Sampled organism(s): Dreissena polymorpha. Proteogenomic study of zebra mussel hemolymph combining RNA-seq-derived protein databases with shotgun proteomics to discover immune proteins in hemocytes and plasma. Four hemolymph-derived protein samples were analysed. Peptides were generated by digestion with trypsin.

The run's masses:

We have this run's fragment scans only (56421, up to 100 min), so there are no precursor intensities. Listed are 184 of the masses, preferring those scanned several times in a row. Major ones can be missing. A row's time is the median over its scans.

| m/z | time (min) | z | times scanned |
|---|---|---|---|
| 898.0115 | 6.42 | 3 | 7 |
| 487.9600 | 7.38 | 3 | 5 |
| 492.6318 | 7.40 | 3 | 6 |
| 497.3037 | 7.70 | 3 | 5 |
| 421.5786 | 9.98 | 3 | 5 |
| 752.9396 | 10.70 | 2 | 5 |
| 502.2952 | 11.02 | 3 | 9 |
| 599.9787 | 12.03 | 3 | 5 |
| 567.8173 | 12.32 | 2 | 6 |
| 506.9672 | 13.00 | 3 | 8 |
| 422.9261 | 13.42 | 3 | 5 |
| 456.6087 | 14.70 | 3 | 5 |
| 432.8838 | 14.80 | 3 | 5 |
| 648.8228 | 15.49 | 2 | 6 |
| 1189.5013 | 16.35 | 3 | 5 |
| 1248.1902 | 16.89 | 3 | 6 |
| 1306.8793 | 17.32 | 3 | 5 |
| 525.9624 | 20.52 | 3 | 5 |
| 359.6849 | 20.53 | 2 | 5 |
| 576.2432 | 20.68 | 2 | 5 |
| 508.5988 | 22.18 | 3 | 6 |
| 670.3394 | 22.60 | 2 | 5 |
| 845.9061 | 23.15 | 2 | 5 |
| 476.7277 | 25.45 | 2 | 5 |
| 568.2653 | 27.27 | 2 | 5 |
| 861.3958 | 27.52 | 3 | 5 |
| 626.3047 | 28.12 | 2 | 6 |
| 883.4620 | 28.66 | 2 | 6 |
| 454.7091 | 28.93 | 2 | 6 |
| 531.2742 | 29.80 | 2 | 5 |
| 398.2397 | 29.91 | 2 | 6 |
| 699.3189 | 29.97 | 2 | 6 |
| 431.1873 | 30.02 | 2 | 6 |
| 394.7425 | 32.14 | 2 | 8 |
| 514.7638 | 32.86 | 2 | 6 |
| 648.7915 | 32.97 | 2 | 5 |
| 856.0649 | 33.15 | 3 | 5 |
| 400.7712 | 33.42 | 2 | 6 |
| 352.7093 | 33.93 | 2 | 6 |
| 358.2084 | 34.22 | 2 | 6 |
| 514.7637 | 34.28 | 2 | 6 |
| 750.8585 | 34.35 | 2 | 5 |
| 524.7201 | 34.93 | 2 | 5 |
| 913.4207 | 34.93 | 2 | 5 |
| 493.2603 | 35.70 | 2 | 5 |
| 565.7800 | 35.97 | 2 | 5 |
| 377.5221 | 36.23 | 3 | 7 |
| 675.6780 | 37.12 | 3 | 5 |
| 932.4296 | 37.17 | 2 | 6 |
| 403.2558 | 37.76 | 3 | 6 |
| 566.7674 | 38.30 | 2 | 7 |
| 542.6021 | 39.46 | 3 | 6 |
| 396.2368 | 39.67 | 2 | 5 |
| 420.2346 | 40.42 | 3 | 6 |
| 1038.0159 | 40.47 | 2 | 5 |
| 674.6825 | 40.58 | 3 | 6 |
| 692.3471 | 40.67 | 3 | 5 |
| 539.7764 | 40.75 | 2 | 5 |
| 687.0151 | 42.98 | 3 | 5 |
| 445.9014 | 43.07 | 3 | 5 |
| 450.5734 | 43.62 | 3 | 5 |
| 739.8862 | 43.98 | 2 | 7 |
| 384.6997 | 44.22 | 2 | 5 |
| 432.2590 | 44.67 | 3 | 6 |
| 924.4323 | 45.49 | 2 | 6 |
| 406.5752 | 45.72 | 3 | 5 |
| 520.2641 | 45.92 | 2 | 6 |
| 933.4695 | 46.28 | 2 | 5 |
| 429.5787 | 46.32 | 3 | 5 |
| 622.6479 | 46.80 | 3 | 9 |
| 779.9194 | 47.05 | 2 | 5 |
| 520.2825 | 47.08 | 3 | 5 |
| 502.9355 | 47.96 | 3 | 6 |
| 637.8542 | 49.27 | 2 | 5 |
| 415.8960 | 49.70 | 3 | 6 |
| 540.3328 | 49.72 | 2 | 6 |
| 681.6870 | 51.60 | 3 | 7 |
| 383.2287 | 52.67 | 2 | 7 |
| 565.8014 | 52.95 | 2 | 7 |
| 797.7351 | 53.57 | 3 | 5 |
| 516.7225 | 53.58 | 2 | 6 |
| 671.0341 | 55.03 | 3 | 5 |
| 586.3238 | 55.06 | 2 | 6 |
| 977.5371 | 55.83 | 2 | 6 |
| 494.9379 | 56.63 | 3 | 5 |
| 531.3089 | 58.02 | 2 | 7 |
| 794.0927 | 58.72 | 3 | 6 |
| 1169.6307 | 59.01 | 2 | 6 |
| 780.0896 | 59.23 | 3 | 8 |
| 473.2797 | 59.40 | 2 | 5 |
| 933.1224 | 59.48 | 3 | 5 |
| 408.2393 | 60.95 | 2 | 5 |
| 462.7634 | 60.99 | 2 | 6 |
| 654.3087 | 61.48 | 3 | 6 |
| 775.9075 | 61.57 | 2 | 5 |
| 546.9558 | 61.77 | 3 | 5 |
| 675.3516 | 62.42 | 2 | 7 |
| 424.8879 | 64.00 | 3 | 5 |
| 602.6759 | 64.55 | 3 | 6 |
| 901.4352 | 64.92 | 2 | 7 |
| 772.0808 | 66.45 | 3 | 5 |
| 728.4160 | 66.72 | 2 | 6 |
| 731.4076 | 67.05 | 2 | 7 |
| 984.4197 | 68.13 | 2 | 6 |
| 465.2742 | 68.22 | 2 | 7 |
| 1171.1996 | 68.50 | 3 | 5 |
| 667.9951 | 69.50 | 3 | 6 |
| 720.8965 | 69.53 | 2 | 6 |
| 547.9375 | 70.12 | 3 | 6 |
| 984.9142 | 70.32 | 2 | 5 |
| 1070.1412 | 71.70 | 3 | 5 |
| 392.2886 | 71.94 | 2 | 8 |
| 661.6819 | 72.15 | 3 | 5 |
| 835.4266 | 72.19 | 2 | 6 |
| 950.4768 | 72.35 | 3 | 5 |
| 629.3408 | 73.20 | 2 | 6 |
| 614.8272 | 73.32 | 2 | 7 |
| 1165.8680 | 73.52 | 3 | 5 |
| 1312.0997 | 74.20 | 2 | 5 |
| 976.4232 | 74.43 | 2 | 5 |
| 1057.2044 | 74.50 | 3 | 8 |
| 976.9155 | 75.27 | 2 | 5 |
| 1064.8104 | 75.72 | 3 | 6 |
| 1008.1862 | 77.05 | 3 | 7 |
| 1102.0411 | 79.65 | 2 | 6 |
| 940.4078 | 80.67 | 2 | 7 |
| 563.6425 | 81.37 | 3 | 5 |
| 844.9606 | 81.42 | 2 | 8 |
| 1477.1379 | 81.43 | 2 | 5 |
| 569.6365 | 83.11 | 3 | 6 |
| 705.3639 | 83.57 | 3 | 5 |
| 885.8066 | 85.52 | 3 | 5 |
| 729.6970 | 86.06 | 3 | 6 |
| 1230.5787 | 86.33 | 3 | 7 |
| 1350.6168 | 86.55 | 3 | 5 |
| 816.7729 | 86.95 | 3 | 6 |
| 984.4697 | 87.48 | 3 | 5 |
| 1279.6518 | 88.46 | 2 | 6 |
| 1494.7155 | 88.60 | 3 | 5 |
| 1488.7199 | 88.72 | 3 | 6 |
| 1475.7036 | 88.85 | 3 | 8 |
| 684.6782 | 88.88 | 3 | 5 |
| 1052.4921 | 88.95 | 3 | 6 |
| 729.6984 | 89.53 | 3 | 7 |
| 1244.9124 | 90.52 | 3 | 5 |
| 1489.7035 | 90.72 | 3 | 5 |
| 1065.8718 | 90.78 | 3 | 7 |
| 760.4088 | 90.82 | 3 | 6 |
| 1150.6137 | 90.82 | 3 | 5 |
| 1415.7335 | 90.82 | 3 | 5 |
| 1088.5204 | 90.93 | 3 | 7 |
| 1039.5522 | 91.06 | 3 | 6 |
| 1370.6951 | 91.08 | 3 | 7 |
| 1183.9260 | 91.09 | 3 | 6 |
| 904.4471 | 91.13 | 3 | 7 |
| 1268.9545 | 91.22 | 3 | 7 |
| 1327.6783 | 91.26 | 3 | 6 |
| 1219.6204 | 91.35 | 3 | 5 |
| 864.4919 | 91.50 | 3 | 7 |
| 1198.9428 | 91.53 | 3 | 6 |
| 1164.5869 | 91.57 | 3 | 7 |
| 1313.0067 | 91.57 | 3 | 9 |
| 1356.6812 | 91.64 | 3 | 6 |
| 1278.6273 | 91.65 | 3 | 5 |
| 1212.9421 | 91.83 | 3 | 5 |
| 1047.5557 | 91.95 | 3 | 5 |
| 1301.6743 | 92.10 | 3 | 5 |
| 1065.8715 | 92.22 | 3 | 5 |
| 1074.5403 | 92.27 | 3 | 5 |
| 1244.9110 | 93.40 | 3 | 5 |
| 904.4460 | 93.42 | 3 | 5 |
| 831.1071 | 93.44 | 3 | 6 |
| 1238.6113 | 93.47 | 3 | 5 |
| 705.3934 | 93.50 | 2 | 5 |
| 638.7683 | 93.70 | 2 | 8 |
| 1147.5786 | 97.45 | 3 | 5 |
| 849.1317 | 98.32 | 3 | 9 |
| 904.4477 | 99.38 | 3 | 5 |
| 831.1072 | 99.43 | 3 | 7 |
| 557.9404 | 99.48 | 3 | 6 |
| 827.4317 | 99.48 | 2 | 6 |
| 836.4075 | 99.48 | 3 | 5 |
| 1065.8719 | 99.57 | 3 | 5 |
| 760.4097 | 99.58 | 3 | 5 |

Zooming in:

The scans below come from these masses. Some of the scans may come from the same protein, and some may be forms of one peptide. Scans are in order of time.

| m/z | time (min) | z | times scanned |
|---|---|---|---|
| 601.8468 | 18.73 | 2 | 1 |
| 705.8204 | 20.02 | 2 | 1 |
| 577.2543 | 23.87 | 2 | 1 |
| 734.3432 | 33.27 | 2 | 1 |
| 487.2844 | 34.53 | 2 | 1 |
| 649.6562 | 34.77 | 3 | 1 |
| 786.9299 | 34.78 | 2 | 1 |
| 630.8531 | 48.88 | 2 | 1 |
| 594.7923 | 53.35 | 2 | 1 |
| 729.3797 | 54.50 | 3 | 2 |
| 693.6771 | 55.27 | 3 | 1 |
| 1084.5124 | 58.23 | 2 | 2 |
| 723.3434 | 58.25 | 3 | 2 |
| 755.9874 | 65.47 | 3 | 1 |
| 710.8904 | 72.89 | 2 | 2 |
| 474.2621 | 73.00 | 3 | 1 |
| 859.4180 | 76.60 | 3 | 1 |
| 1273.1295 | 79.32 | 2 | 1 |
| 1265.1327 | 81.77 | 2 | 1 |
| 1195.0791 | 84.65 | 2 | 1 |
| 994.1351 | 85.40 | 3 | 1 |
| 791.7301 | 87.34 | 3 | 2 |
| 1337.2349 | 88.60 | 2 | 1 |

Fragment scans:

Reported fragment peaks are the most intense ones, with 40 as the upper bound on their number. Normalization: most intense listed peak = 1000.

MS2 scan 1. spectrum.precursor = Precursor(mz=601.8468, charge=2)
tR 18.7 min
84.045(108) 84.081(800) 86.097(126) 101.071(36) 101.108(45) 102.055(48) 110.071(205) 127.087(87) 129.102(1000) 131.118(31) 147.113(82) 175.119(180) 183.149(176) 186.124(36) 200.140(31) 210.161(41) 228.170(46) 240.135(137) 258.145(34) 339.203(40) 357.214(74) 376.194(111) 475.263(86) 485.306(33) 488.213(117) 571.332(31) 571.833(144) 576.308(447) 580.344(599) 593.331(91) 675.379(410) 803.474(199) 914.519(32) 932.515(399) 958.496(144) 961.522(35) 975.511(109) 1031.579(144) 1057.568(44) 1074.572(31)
Fragment annotation:
- Imm-E-H2O, 84.045
- Imm-K-NH3, 84.081
- a1, 101.108
- Imm-E, 102.055
- y1, 175.119
- b2-H2O, 210.161
- b2, 228.170
- b3-H2O, 339.203
- b3, 357.214
- y3, 376.194
- y4, 475.263
- y5, 576.308
- precursor-NH3(2+), 593.331
- y6, 675.379
- b8, 914.519
- y8-NH3, 958.496
- y8, 975.511
- y9-NH3, 1057.568
Proposed sequence: KVEK[Carbamyl]VTVSNR [90%]

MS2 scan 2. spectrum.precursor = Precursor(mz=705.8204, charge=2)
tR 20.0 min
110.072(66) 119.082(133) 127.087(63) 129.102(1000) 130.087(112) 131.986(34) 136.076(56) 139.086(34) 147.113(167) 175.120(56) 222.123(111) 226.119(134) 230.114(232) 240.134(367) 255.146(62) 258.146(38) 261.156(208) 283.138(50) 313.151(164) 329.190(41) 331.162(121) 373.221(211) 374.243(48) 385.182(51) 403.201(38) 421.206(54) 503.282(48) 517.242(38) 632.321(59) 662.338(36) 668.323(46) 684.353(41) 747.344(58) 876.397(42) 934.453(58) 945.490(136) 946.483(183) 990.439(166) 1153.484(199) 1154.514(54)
Fragment annotation:
- y1-H2O, 129.102
- y1-NH3, 130.087
- Imm-Y, 136.076
- y1, 147.113
- b2-H2O, 240.134
- b2, 258.146
- y2, 261.156
- y3, 374.243
- b3-H2O, 403.201
- b3, 421.206
- y4, 503.282
- b4-H2O, 517.242
- y5, 632.321
- y6, 747.344
- y7, 876.397
- y8, 990.439
- y9, 1153.484
Proposed sequence: EKYNEDEELNK [99%]

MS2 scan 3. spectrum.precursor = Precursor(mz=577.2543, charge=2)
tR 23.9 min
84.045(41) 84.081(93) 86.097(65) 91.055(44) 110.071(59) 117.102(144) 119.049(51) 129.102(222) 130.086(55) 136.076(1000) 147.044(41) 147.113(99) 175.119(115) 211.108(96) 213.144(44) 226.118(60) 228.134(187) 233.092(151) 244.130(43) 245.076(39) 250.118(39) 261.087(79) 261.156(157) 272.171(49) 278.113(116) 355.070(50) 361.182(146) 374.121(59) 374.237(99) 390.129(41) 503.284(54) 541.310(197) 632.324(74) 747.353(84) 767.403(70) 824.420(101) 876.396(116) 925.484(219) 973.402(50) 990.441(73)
Relative to scan 2, this peptide measures about 257.13 Da lighter. Shared peaks include that scan's y1, y2, y3, y4, y5, y6, y7 and y8.
Fragment annotation:
- Imm-E-H2O, 84.045
- Imm-K-NH3, 84.081
- Imm-L/I, 86.097
- y1-H2O, 129.102
- y1-NH3, 130.086
- Imm-Y, 136.076
- y1, 147.113
- int. LN, 228.134
- y2-NH3, 244.130
- int. ED, 245.076
- a2, 250.118
- b2-NH3, 261.087
- y2, 261.156
- b2, 278.113
- int. EDE, 374.121
- y3, 374.237
- b3-NH3, 390.129
- y4, 503.284
- y5, 632.324
- y6, 747.353
- y7, 876.396
- y8-NH3, 973.402
- y8, 990.441
Proposed sequence: YNEDEELNK [99%]

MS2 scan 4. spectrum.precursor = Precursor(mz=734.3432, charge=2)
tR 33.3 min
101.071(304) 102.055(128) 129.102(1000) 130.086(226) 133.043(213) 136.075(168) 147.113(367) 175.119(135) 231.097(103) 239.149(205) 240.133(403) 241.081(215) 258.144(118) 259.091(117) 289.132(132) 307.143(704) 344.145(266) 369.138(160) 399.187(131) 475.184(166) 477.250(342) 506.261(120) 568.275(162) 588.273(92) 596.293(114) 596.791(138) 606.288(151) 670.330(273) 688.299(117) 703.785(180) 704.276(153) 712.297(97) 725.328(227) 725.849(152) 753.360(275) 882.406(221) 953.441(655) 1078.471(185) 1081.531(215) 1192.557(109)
Fragment annotation:
- Imm-Q, 101.071
- a1, 102.055
- y1-H2O, 129.102
- y1-NH3, 130.086
- Imm-C(cam), 133.043
- y1, 147.113
- a2, 231.097
- b2-H2O, 241.081
- b2, 259.091
- y2-H2O, 289.132
- y2, 307.143
- b3-H2O, 369.138
- y4, 477.250
- b5-H2O, 568.275
- y5-H2O, 588.273
- y10-H2O(2+), 596.293
- y10-NH3(2+), 596.791
- y5, 606.288
- precursor-H2O(2+), 725.328
- y6, 753.360
- y7, 882.406
- y8, 953.441
- y9, 1081.531
- y10-NH3, 1192.557
Proposed sequence: EEQKAEFEGLC[Carbamidomethyl]K [99%]

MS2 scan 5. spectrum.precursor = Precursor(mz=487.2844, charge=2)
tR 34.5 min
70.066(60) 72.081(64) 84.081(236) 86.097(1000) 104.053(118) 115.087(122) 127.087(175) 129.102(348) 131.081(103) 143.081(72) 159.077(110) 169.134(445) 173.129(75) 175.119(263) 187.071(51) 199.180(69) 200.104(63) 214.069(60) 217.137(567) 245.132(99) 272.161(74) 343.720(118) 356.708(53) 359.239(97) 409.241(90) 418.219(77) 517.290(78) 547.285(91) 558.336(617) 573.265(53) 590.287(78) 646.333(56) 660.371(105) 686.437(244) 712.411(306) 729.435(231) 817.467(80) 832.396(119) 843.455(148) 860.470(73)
Fragment annotation:
- Imm-L/I, 86.097
- Imm-M, 104.053
- y1, 175.119
- int. AQ, 200.104
- a2, 217.137
- b2, 245.132
- y6-NH3(2+), 356.708
- y3, 359.239
- y5, 558.336
- y6-NH3, 712.411
- y6, 729.435
- y7-NH3, 843.455
- y7, 860.470
Proposed sequence: IMK[Carbamyl]AQALR [85%]

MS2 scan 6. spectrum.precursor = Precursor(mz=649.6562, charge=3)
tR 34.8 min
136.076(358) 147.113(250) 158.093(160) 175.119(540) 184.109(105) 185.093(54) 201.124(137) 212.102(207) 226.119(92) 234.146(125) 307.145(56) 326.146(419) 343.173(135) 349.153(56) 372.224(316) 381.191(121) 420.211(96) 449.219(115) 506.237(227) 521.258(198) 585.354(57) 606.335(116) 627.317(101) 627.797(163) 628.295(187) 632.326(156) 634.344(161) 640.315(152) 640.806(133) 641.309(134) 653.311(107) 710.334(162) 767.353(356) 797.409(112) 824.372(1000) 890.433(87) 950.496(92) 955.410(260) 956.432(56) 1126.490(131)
Fragment annotation:
- Imm-Y, 136.076
- y1, 147.113
- y2, 234.146
- b5-H2O(2+), 307.145
- y4, 420.211
- y5, 521.258
- y6, 634.344
- y7, 797.409
Proposed sequence: MKENQKDIYYITGESK [90%]

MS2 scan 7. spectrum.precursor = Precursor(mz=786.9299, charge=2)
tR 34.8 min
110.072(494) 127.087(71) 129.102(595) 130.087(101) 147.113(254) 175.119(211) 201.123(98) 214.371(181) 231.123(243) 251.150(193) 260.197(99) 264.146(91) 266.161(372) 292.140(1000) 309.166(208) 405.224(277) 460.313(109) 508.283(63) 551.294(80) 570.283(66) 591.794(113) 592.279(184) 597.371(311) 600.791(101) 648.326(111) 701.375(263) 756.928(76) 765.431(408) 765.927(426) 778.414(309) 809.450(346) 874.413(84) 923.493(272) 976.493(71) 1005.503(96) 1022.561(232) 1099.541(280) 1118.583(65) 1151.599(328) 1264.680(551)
Fragment annotation:
- Imm-H, 110.072
- y1-H2O, 129.102
- y1-NH3, 130.087
- y1, 147.113
- int. SI, 201.123
- int. HL, 251.150
- y2, 260.197
- b2-NH3, 292.140
- b2, 309.166
- y7(2+), 405.224
- y4, 460.313
- b4, 551.294
- b10-H2O(2+), 591.794
- b10-NH3(2+), 592.279
- y5, 597.371
- b10(2+), 600.791
- b11-H2O(2+), 648.326
- y12(2+), 701.375
- precursor-NH3(2+), 778.414
- y7, 809.450
- y8, 923.493
- b8, 976.493
- y9, 1022.561
- y10, 1151.599
- y11, 1264.680
Proposed sequence: K[Carbamyl]HLEVNPDHSIIK [90%]

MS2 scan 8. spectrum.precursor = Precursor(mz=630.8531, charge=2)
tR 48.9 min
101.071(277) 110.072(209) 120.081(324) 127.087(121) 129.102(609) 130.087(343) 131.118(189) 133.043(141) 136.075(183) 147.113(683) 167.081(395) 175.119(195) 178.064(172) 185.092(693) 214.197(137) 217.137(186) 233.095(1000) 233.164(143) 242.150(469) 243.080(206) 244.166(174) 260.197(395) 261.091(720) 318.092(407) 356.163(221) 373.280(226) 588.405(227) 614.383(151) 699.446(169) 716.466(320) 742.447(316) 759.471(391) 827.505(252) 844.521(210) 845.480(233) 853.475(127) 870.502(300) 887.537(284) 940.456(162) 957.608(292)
Fragment annotation:
- Imm-Q, 101.071
- y1-H2O, 129.102
- y1-NH3, 130.087
- y1, 147.113
- a2, 233.095
- int. LQ, 242.150
- b2-H2O, 243.080
- y2, 260.197
- b2, 261.091
- b3-H2O, 356.163
- y3, 373.280
- y5-NH3, 614.383
- y6-NH3, 742.447
- y6, 759.471
- y7-NH3, 870.502
- y7, 887.537
Proposed sequence: EMLQQSK[Carbamyl]ILK [75%]

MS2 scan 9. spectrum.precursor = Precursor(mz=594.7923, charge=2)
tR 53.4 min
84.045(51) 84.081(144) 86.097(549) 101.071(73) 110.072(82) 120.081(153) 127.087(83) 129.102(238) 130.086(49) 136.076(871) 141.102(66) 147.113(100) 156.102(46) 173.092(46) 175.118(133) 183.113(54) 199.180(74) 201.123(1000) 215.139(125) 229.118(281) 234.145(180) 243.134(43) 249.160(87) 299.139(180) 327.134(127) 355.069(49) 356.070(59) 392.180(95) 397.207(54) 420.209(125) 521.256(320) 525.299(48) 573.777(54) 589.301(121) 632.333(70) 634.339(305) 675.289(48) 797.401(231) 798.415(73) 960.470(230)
Against scan 6, the neutral mass is about 758.38 Da lighter. The peaks in common include that scan's y1, y2, y4, y5, y6 and y7.
Fragment annotation:
- Imm-E-H2O, 84.045
- Imm-K-NH3, 84.081
- Imm-L/I, 86.097
- y1-H2O, 129.102
- y1-NH3, 130.086
- Imm-Y, 136.076
- y1, 147.113
- a2, 201.123
- int. IT, 215.139
- b2, 229.118
- y2, 234.145
- int. YY-CO, 299.139
- int. YY, 327.134
- b3, 392.180
- y4, 420.209
- y5, 521.256
- y6, 634.339
- y7, 797.401
- y8, 960.470
Proposed sequence: DIYYITGESK [99%]

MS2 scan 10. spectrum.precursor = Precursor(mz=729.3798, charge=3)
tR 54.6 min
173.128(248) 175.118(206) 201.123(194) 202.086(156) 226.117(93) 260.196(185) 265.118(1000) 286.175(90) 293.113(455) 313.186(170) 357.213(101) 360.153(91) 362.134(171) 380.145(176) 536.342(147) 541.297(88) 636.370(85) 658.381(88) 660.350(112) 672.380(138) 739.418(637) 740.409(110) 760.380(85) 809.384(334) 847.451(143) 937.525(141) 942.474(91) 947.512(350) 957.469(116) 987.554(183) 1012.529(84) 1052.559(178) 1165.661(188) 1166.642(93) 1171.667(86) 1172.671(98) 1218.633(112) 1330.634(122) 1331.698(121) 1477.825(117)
Fragment annotation:
- int. SL-CO, 173.128
- int. SL, 201.123
- y2, 260.196
- a2, 265.118
- b2, 293.113
- int. PSK, 313.186
- int. KLD, 357.213
- b3-H2O, 362.134
- b3, 380.145
- y4, 536.342
- int. PSKLD, 541.297
- y13(2+), 739.418
- y15(2+), 847.451
- y8, 937.525
- y17(2+), 947.512
- y9, 1052.559
- y13, 1477.825
Proposed sequence: YESLTDPSKLDTGKDLYIK [99%]

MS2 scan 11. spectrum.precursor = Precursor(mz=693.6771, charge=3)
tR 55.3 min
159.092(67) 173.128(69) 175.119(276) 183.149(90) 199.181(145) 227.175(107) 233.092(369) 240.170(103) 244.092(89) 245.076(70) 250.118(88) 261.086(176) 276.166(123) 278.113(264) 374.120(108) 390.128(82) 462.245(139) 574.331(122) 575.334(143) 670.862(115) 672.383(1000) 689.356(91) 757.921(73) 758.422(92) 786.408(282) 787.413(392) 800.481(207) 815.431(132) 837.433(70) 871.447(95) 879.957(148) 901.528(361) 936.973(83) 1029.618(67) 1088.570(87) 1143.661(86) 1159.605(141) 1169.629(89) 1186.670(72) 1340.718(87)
Fragment annotation: nothing assigned
Proposed sequence: no reliable match

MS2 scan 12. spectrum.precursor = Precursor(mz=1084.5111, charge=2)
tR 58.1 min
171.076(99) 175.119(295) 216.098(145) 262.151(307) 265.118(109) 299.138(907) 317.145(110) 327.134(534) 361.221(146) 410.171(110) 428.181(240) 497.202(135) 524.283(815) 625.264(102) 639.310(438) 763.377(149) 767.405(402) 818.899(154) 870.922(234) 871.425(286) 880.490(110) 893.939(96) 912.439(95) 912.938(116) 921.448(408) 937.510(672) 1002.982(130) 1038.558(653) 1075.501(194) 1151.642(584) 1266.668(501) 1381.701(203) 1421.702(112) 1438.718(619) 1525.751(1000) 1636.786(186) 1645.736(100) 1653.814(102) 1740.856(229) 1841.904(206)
Fragment annotation:
- y1, 175.119
- int. SQ, 216.098
- y2, 262.151
- int. YT, 265.118
- a2, 299.138
- int. TSQ, 317.145
- b2, 327.134
- y3, 361.221
- b3-H2O, 410.171
- b3, 428.181
- b4-H2O, 497.202
- y4, 524.283
- b5-H2O, 625.264
- y5, 639.310
- y14(2+), 763.377
- y6, 767.405
- y15-NH3(2+), 818.899
- y16(2+), 870.922
- y16(2+) 13C, 871.425
- y7, 880.490
- y17-H2O(2+), 912.439
- y17-NH3(2+), 912.938
- y17(2+), 921.448
- y8, 937.510
- y18(2+), 1002.982
- y9, 1038.558
- precursor-H2O(2+), 1075.501
- y10, 1151.642
- y11, 1266.668
- y12, 1381.701
- y13-NH3, 1421.702
- y13, 1438.718
- y14, 1525.751
- y15-NH3, 1636.786
- y15, 1653.814
- y16, 1740.856
- y17, 1841.904
Proposed sequence: YYTSQSGDDLTGLKDYVSR [99%]

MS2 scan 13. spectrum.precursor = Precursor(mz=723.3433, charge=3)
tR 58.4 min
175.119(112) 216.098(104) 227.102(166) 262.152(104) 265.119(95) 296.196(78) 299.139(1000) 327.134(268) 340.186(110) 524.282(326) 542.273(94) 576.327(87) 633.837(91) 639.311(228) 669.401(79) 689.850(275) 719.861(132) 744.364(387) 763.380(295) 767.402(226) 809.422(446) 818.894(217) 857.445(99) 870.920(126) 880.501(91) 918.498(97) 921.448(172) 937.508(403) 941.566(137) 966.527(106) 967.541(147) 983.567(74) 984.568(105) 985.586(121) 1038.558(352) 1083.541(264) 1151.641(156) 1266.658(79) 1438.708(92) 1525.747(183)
Same neutral mass as scan 12, at another charge and at about the same time. Recurring here: scan 12's y9, y10, y11, y13, y14, y14(2+), y16(2+) and y17(2+).
Fragment annotation:
- y1, 175.119
- int. SQ, 216.098
- y2, 262.152
- int. YT, 265.119
- a2, 299.139
- b2, 327.134
- y4, 524.282
- y10(2+), 576.327
- y11(2+), 633.837
- y5, 639.311
- y13(2+), 719.861
- y14(2+), 763.380
- y6, 767.402
- y15-NH3(2+), 818.894
- y16(2+), 870.920
- y17(2+), 921.448
- y8, 937.508
- y9, 1038.558
- y10, 1151.641
- y11, 1266.658
- y13, 1438.708
- y14, 1525.747
Proposed sequence: YYTSQSGDDLTGLKDYVSR [99%]

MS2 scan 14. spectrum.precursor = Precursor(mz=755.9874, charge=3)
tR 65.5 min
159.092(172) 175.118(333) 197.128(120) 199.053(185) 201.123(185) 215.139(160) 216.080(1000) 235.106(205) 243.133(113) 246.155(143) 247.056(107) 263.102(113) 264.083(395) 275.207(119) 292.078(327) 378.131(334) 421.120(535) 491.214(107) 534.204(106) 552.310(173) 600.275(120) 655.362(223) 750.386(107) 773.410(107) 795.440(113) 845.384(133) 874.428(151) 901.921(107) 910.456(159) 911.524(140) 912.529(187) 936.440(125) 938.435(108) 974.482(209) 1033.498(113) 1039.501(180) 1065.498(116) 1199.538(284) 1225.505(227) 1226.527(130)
Fragment annotation: nothing assigned
Proposed sequence: no peptide assigned

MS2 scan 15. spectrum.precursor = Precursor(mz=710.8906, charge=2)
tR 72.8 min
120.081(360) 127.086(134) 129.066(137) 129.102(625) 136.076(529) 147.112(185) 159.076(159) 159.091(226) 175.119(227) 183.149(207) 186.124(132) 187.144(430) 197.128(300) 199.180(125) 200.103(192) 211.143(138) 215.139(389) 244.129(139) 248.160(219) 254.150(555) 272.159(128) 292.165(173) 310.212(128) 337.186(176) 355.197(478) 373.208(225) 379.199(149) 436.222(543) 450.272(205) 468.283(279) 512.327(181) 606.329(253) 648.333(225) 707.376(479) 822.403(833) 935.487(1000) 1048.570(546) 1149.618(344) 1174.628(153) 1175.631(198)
Fragment annotation:
- y1-H2O, 129.102
- y1, 147.112
- b2, 159.076
- int. TL-CO, 187.144
- int. TL-H2O, 197.128
- int. TL, 215.139
- y2, 248.160
- b3-H2O, 254.150
- b3, 272.159
- b4-H2O, 355.197
- b4, 373.208
- y3, 379.199
- y4, 436.222
- b5-H2O, 468.283
- y6, 606.329
- y7, 707.376
- y8, 822.403
- y9, 935.487
- y10, 1048.570
- y11, 1149.618
Proposed sequence: GTLTLIDTGIGMTK [99%]

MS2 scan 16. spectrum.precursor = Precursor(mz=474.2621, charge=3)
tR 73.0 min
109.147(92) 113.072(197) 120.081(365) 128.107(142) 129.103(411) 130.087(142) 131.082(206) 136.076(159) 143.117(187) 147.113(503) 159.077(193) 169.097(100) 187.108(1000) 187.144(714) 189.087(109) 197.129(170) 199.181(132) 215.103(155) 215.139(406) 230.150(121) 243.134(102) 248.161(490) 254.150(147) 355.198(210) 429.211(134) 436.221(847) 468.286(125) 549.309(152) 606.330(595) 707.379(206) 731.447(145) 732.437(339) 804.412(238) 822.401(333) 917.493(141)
The same neutral mass as scan 15, in a different charge state and at about the same time. Recurring here: that scan's b2, y1, y2, y4, y6, y7 and y8.
Fragment annotation:
- y1-H2O, 129.103
- y1-NH3, 130.087
- a2, 131.082
- y1, 147.113
- b2, 159.077
- int. TL-CO, 187.144
- int. TL-H2O, 197.129
- int. TL, 215.139
- y2-H2O, 230.150
- y2, 248.161
- b3-H2O, 254.150
- b4-H2O, 355.198
- y4, 436.221
- b5-H2O, 468.286
- y5, 549.309
- y6, 606.330
- y7, 707.379
- y8, 822.401
Proposed sequence: GTLTLIDTGIGMTK [99%]

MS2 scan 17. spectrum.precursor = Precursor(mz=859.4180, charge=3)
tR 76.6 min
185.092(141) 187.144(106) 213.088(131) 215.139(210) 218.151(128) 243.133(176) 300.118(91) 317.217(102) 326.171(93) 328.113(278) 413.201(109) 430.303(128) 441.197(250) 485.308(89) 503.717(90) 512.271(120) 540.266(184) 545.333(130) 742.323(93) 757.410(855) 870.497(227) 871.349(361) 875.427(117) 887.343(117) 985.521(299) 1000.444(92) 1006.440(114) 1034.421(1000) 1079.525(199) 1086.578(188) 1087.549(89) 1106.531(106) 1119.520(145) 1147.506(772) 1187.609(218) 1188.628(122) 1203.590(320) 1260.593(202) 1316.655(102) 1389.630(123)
Fragment annotation:
- int. PD-CO, 185.092
- int. PD, 213.088
- int. LE-CO, 215.139
- y2, 218.151
- int. LE, 243.133
- y3, 317.217
- int. DLP, 326.171
- int. PDD, 328.113
- y4, 430.303
- int. DLPD, 441.197
- b4, 512.271
- int. PDDLV, 540.266
- y5, 545.333
- b6, 742.323
- y7, 757.410
- y8, 870.497
- b7, 871.349
- y9, 985.521
- b8, 1034.421
- y10, 1086.578
- b9, 1147.506
- y11, 1187.609
- b10, 1260.593
- y12, 1316.655
- b11, 1389.630
Proposed sequence: FINHDDEYILETTDLPDDLVAK [99%]

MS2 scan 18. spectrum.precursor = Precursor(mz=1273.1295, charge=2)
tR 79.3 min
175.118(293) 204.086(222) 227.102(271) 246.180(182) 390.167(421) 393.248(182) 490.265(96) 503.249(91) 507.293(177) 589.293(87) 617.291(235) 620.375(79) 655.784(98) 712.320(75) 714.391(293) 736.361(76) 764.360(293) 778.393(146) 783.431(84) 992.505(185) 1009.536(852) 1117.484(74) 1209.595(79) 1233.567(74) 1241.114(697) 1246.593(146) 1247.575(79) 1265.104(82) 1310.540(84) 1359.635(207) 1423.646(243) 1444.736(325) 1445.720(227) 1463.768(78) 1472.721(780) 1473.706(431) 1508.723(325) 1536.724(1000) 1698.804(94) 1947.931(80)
Fragment annotation:
- y2, 246.180
- int. PEY, 390.167
- y3, 393.248
- y4-NH3, 490.265
- int. IPEY, 503.249
- y4, 507.293
- int. PEYLN, 617.291
- y5, 620.375
- b10(2+), 655.784
- b11(2+), 712.320
- b6-CH4SO, 714.391
- int. PEYLNF, 764.360
- b6, 778.393
- y6, 783.431
- y8-NH3, 992.505
- y8, 1009.536
- b10, 1310.540
- b11-CH4SO, 1359.635
- b11, 1423.646
- b12-CH4SO, 1472.721
- a12, 1508.723
- b12, 1536.724
Proposed sequence: RVFIM[Oxidation]DNC[Carbamidomethyl]EELIPEYLNFVK [90%]

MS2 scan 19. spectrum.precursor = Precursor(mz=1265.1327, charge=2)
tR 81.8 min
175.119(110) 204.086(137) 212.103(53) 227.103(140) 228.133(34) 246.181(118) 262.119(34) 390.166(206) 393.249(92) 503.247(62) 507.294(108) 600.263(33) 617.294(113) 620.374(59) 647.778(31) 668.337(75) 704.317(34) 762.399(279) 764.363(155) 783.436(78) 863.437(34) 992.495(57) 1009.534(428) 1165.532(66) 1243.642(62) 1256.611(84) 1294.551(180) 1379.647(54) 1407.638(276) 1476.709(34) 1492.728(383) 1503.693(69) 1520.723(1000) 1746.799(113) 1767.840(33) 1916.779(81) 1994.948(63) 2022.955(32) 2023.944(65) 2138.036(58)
Relative to scan 18, this peptide measures about 15.99 Da lighter. Shared peaks include scan 18's y2, y3, y4, y5, y6 and y8. Shifted by that mass, divided by the ion's charge: that scan's b6 to 762.399, b10 to 1294.551, b10(2+) to 647.778, b11 to 1407.638, b11(2+) to 704.317.
Fragment annotation:
- int. PE, 227.103
- int. LN, 228.133
- y2, 246.181
- int. NF, 262.119
- int. PEY, 390.166
- y3, 393.249
- int. IPEY, 503.247
- y4, 507.294
- int. PEYLN, 617.294
- y5, 620.374
- b10(2+), 647.778
- b11(2+), 704.317
- b6, 762.399
- int. PEYLNF, 764.363
- y6, 783.436
- y8-NH3, 992.495
- y8, 1009.534
- precursor-NH3(2+), 1256.611
- b10, 1294.551
- a11, 1379.647
- b11, 1407.638
- a12, 1492.728
- b12-NH3, 1503.693
- b12, 1520.723
- b14, 1746.799
- y14, 1767.840
- b16, 2022.955
- b16 13C, 2023.944
Proposed sequence: RVFIMDNC[Carbamidomethyl]EELIPEYLNFVK [99%]

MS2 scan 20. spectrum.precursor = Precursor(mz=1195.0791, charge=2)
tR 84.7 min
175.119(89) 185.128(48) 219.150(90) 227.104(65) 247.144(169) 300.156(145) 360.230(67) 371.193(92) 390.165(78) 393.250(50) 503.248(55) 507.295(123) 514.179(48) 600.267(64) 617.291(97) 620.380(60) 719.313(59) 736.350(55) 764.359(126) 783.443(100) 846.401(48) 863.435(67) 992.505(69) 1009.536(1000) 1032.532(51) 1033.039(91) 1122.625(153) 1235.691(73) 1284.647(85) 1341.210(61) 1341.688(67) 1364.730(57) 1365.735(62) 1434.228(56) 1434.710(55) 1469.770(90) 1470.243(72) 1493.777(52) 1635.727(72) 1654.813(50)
Against scan 18, the neutral mass is about 156.10 Da lighter. Recurring here: scan 18's y3, y4, y5, y6 and y8.
Fragment annotation:
- a2, 219.150
- int. PE, 227.104
- b2, 247.144
- b3, 360.230
- int. PEY, 390.165
- y3, 393.250
- int. IPEY, 503.248
- y4, 507.295
- int. PEYLN, 617.291
- y5, 620.380
- b6-NH3, 719.313
- int. PEYLNF, 764.359
- y6, 783.443
- y8-NH3, 992.505
- y8, 1009.536
- y9, 1122.625
- y10, 1235.691
- y11, 1364.730
- y11 13C, 1365.735
- y12, 1493.777
Proposed sequence: VFIM[Oxidation]DNC[Carbamidomethyl]EELIPEYLNFVK [99%]

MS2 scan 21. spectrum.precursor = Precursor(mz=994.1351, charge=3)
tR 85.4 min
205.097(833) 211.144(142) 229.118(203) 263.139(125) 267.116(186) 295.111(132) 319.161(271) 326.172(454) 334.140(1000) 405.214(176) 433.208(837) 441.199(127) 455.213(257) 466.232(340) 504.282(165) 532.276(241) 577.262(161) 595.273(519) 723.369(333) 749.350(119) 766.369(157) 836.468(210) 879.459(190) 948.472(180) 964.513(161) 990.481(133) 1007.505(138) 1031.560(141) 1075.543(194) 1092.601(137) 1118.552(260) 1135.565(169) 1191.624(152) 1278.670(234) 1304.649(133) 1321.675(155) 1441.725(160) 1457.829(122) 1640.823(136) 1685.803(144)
Fragment annotation: nothing assigned
Proposed sequence: no confident match

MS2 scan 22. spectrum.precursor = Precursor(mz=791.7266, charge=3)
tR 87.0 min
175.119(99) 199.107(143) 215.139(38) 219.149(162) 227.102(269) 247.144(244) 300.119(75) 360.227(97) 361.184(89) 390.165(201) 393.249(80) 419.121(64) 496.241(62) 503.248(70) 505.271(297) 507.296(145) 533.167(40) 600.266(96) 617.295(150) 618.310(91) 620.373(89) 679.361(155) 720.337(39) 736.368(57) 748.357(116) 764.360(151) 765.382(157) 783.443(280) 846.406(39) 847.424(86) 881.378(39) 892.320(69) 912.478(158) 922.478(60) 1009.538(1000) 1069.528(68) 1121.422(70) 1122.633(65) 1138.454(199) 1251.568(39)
Compared with scan 20, the neutral mass is about 15.99 Da lighter. Recurring here: scan 20's b2, b3, y3, y4, y5, y6, y8 and y9.
Fragment annotation:
- int. PE-CO, 199.107
- a2, 219.149
- int. PE, 227.102
- b2, 247.144
- b3, 360.227
- int. NFV, 361.184
- int. PEY, 390.165
- y3, 393.249
- int. C[Carbamidomethyl]EE, 419.121
- int. IPEY, 503.248
- y8(2+), 505.271
- y4, 507.296
- int. NC[Carbamidomethyl]EE, 533.167
- int. PEYLN, 617.295
- y5, 620.373
- b6, 720.337
- int. PEYLNF, 764.360
- y6, 783.443
- y7, 912.478
- y8, 1009.538
- b9-NH3, 1121.422
- y9, 1122.633
- b9, 1138.454
Proposed sequence: VFIMDNC[Carbamidomethyl]EELIPEYLNFVK [90%]

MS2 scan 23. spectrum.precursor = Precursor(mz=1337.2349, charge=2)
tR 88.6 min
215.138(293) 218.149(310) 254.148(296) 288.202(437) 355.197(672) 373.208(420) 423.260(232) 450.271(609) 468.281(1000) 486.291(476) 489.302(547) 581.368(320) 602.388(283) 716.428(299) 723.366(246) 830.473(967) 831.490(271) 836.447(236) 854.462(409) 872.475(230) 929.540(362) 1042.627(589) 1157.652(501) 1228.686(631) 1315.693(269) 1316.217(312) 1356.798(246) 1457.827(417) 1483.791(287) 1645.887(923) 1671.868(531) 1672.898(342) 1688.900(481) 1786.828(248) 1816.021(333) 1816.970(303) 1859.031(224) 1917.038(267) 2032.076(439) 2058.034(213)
Fragment annotation: nothing assigned
Proposed sequence: unidentified

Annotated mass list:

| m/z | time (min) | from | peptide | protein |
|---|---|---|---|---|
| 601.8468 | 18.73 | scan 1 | KVEK[Carbamyl]VTVSNR | Histidine kinase/HSP90-like ATPase domain-containing protein (A0A9D4L5F0) |
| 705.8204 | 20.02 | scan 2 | EKYNEDEELNK | Histidine kinase/HSP90-like ATPase domain-containing protein (A0A9D4L5F0) |
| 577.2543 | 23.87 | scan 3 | YNEDEELNK | Histidine kinase/HSP90-like ATPase domain-containing protein (A0A9D4L5F0) |
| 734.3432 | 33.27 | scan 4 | EEQKAEFEGLC[Carbamidomethyl]K | Histidine kinase/HSP90-like ATPase domain-containing protein (A0A9D4L5F0) |
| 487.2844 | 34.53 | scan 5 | IMK[Carbamyl]AQALR | Histidine kinase/HSP90-like ATPase domain-containing protein (A0A9D4L5F0) |
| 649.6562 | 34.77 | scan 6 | MKENQKDIYYITGESK | Histidine kinase/HSP90-like ATPase domain-containing protein (A0A9D4L5F0) |
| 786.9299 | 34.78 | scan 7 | K[Carbamyl]HLEVNPDHSIIK | Histidine kinase/HSP90-like ATPase domain-containing protein (A0A9D4L5F0) |
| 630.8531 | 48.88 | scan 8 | EMLQQSK[Carbamyl]ILK (uncertain) | Histidine kinase/HSP90-like ATPase domain-containing protein (A0A9D4L5F0), if the peptide is right |
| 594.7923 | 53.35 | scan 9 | DIYYITGESK | Histidine kinase/HSP90-like ATPase domain-containing protein (A0A9D4L5F0) |
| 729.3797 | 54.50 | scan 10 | YESLTDPSKLDTGKDLYIK | Histidine kinase/HSP90-like ATPase domain-containing protein (A0A9D4L5F0) |
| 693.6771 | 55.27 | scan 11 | no label | - |
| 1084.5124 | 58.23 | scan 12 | YYTSQSGDDLTGLKDYVSR | Histidine kinase/HSP90-like ATPase domain-containing protein (A0A9D4L5F0) |
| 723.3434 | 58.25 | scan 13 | YYTSQSGDDLTGLKDYVSR | Histidine kinase/HSP90-like ATPase domain-containing protein (A0A9D4L5F0) |
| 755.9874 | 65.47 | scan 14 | no label | - |
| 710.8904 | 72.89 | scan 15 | GTLTLIDTGIGMTK | Histidine kinase/HSP90-like ATPase domain-containing protein (A0A9D4L5F0) |
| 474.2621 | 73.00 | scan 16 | GTLTLIDTGIGMTK | Histidine kinase/HSP90-like ATPase domain-containing protein (A0A9D4L5F0) |
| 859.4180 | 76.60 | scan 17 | FINHDDEYILETTDLPDDLVAK | Uncharacterized protein (A0A9D4FRV3) |
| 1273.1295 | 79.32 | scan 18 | RVFIM[Oxidation]DNC[Carbamidomethyl]EELIPEYLNFVK | Histidine kinase/HSP90-like ATPase domain-containing protein (A0A9D4L5F0) |
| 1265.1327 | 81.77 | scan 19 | RVFIMDNC[Carbamidomethyl]EELIPEYLNFVK | Histidine kinase/HSP90-like ATPase domain-containing protein (A0A9D4L5F0) |
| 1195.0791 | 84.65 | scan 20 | VFIM[Oxidation]DNC[Carbamidomethyl]EELIPEYLNFVK | Histidine kinase/HSP90-like ATPase domain-containing protein (A0A9D4L5F0) |
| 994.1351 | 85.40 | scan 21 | no label | - |
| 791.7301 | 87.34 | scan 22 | VFIMDNC[Carbamidomethyl]EELIPEYLNFVK | Histidine kinase/HSP90-like ATPase domain-containing protein (A0A9D4L5F0) |
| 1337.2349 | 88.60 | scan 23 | no label | - |

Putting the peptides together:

- Scans 1, 2, 3, 4, 5, 6, 7, 9, 10, 12, 13, 15, 16, 18, 19, 20 and 22: 13 peptides of Histidine kinase/HSP90-like ATPase domain-containing protein (DPMN_094843, A0A9D4L5F0). These scans cover residues 55-73, 81-94, 272-282, 357-376, 455-489, 552-563, 572-581, 603-610 and 622-634 of its 724 residues. Scan 8 may belong here too.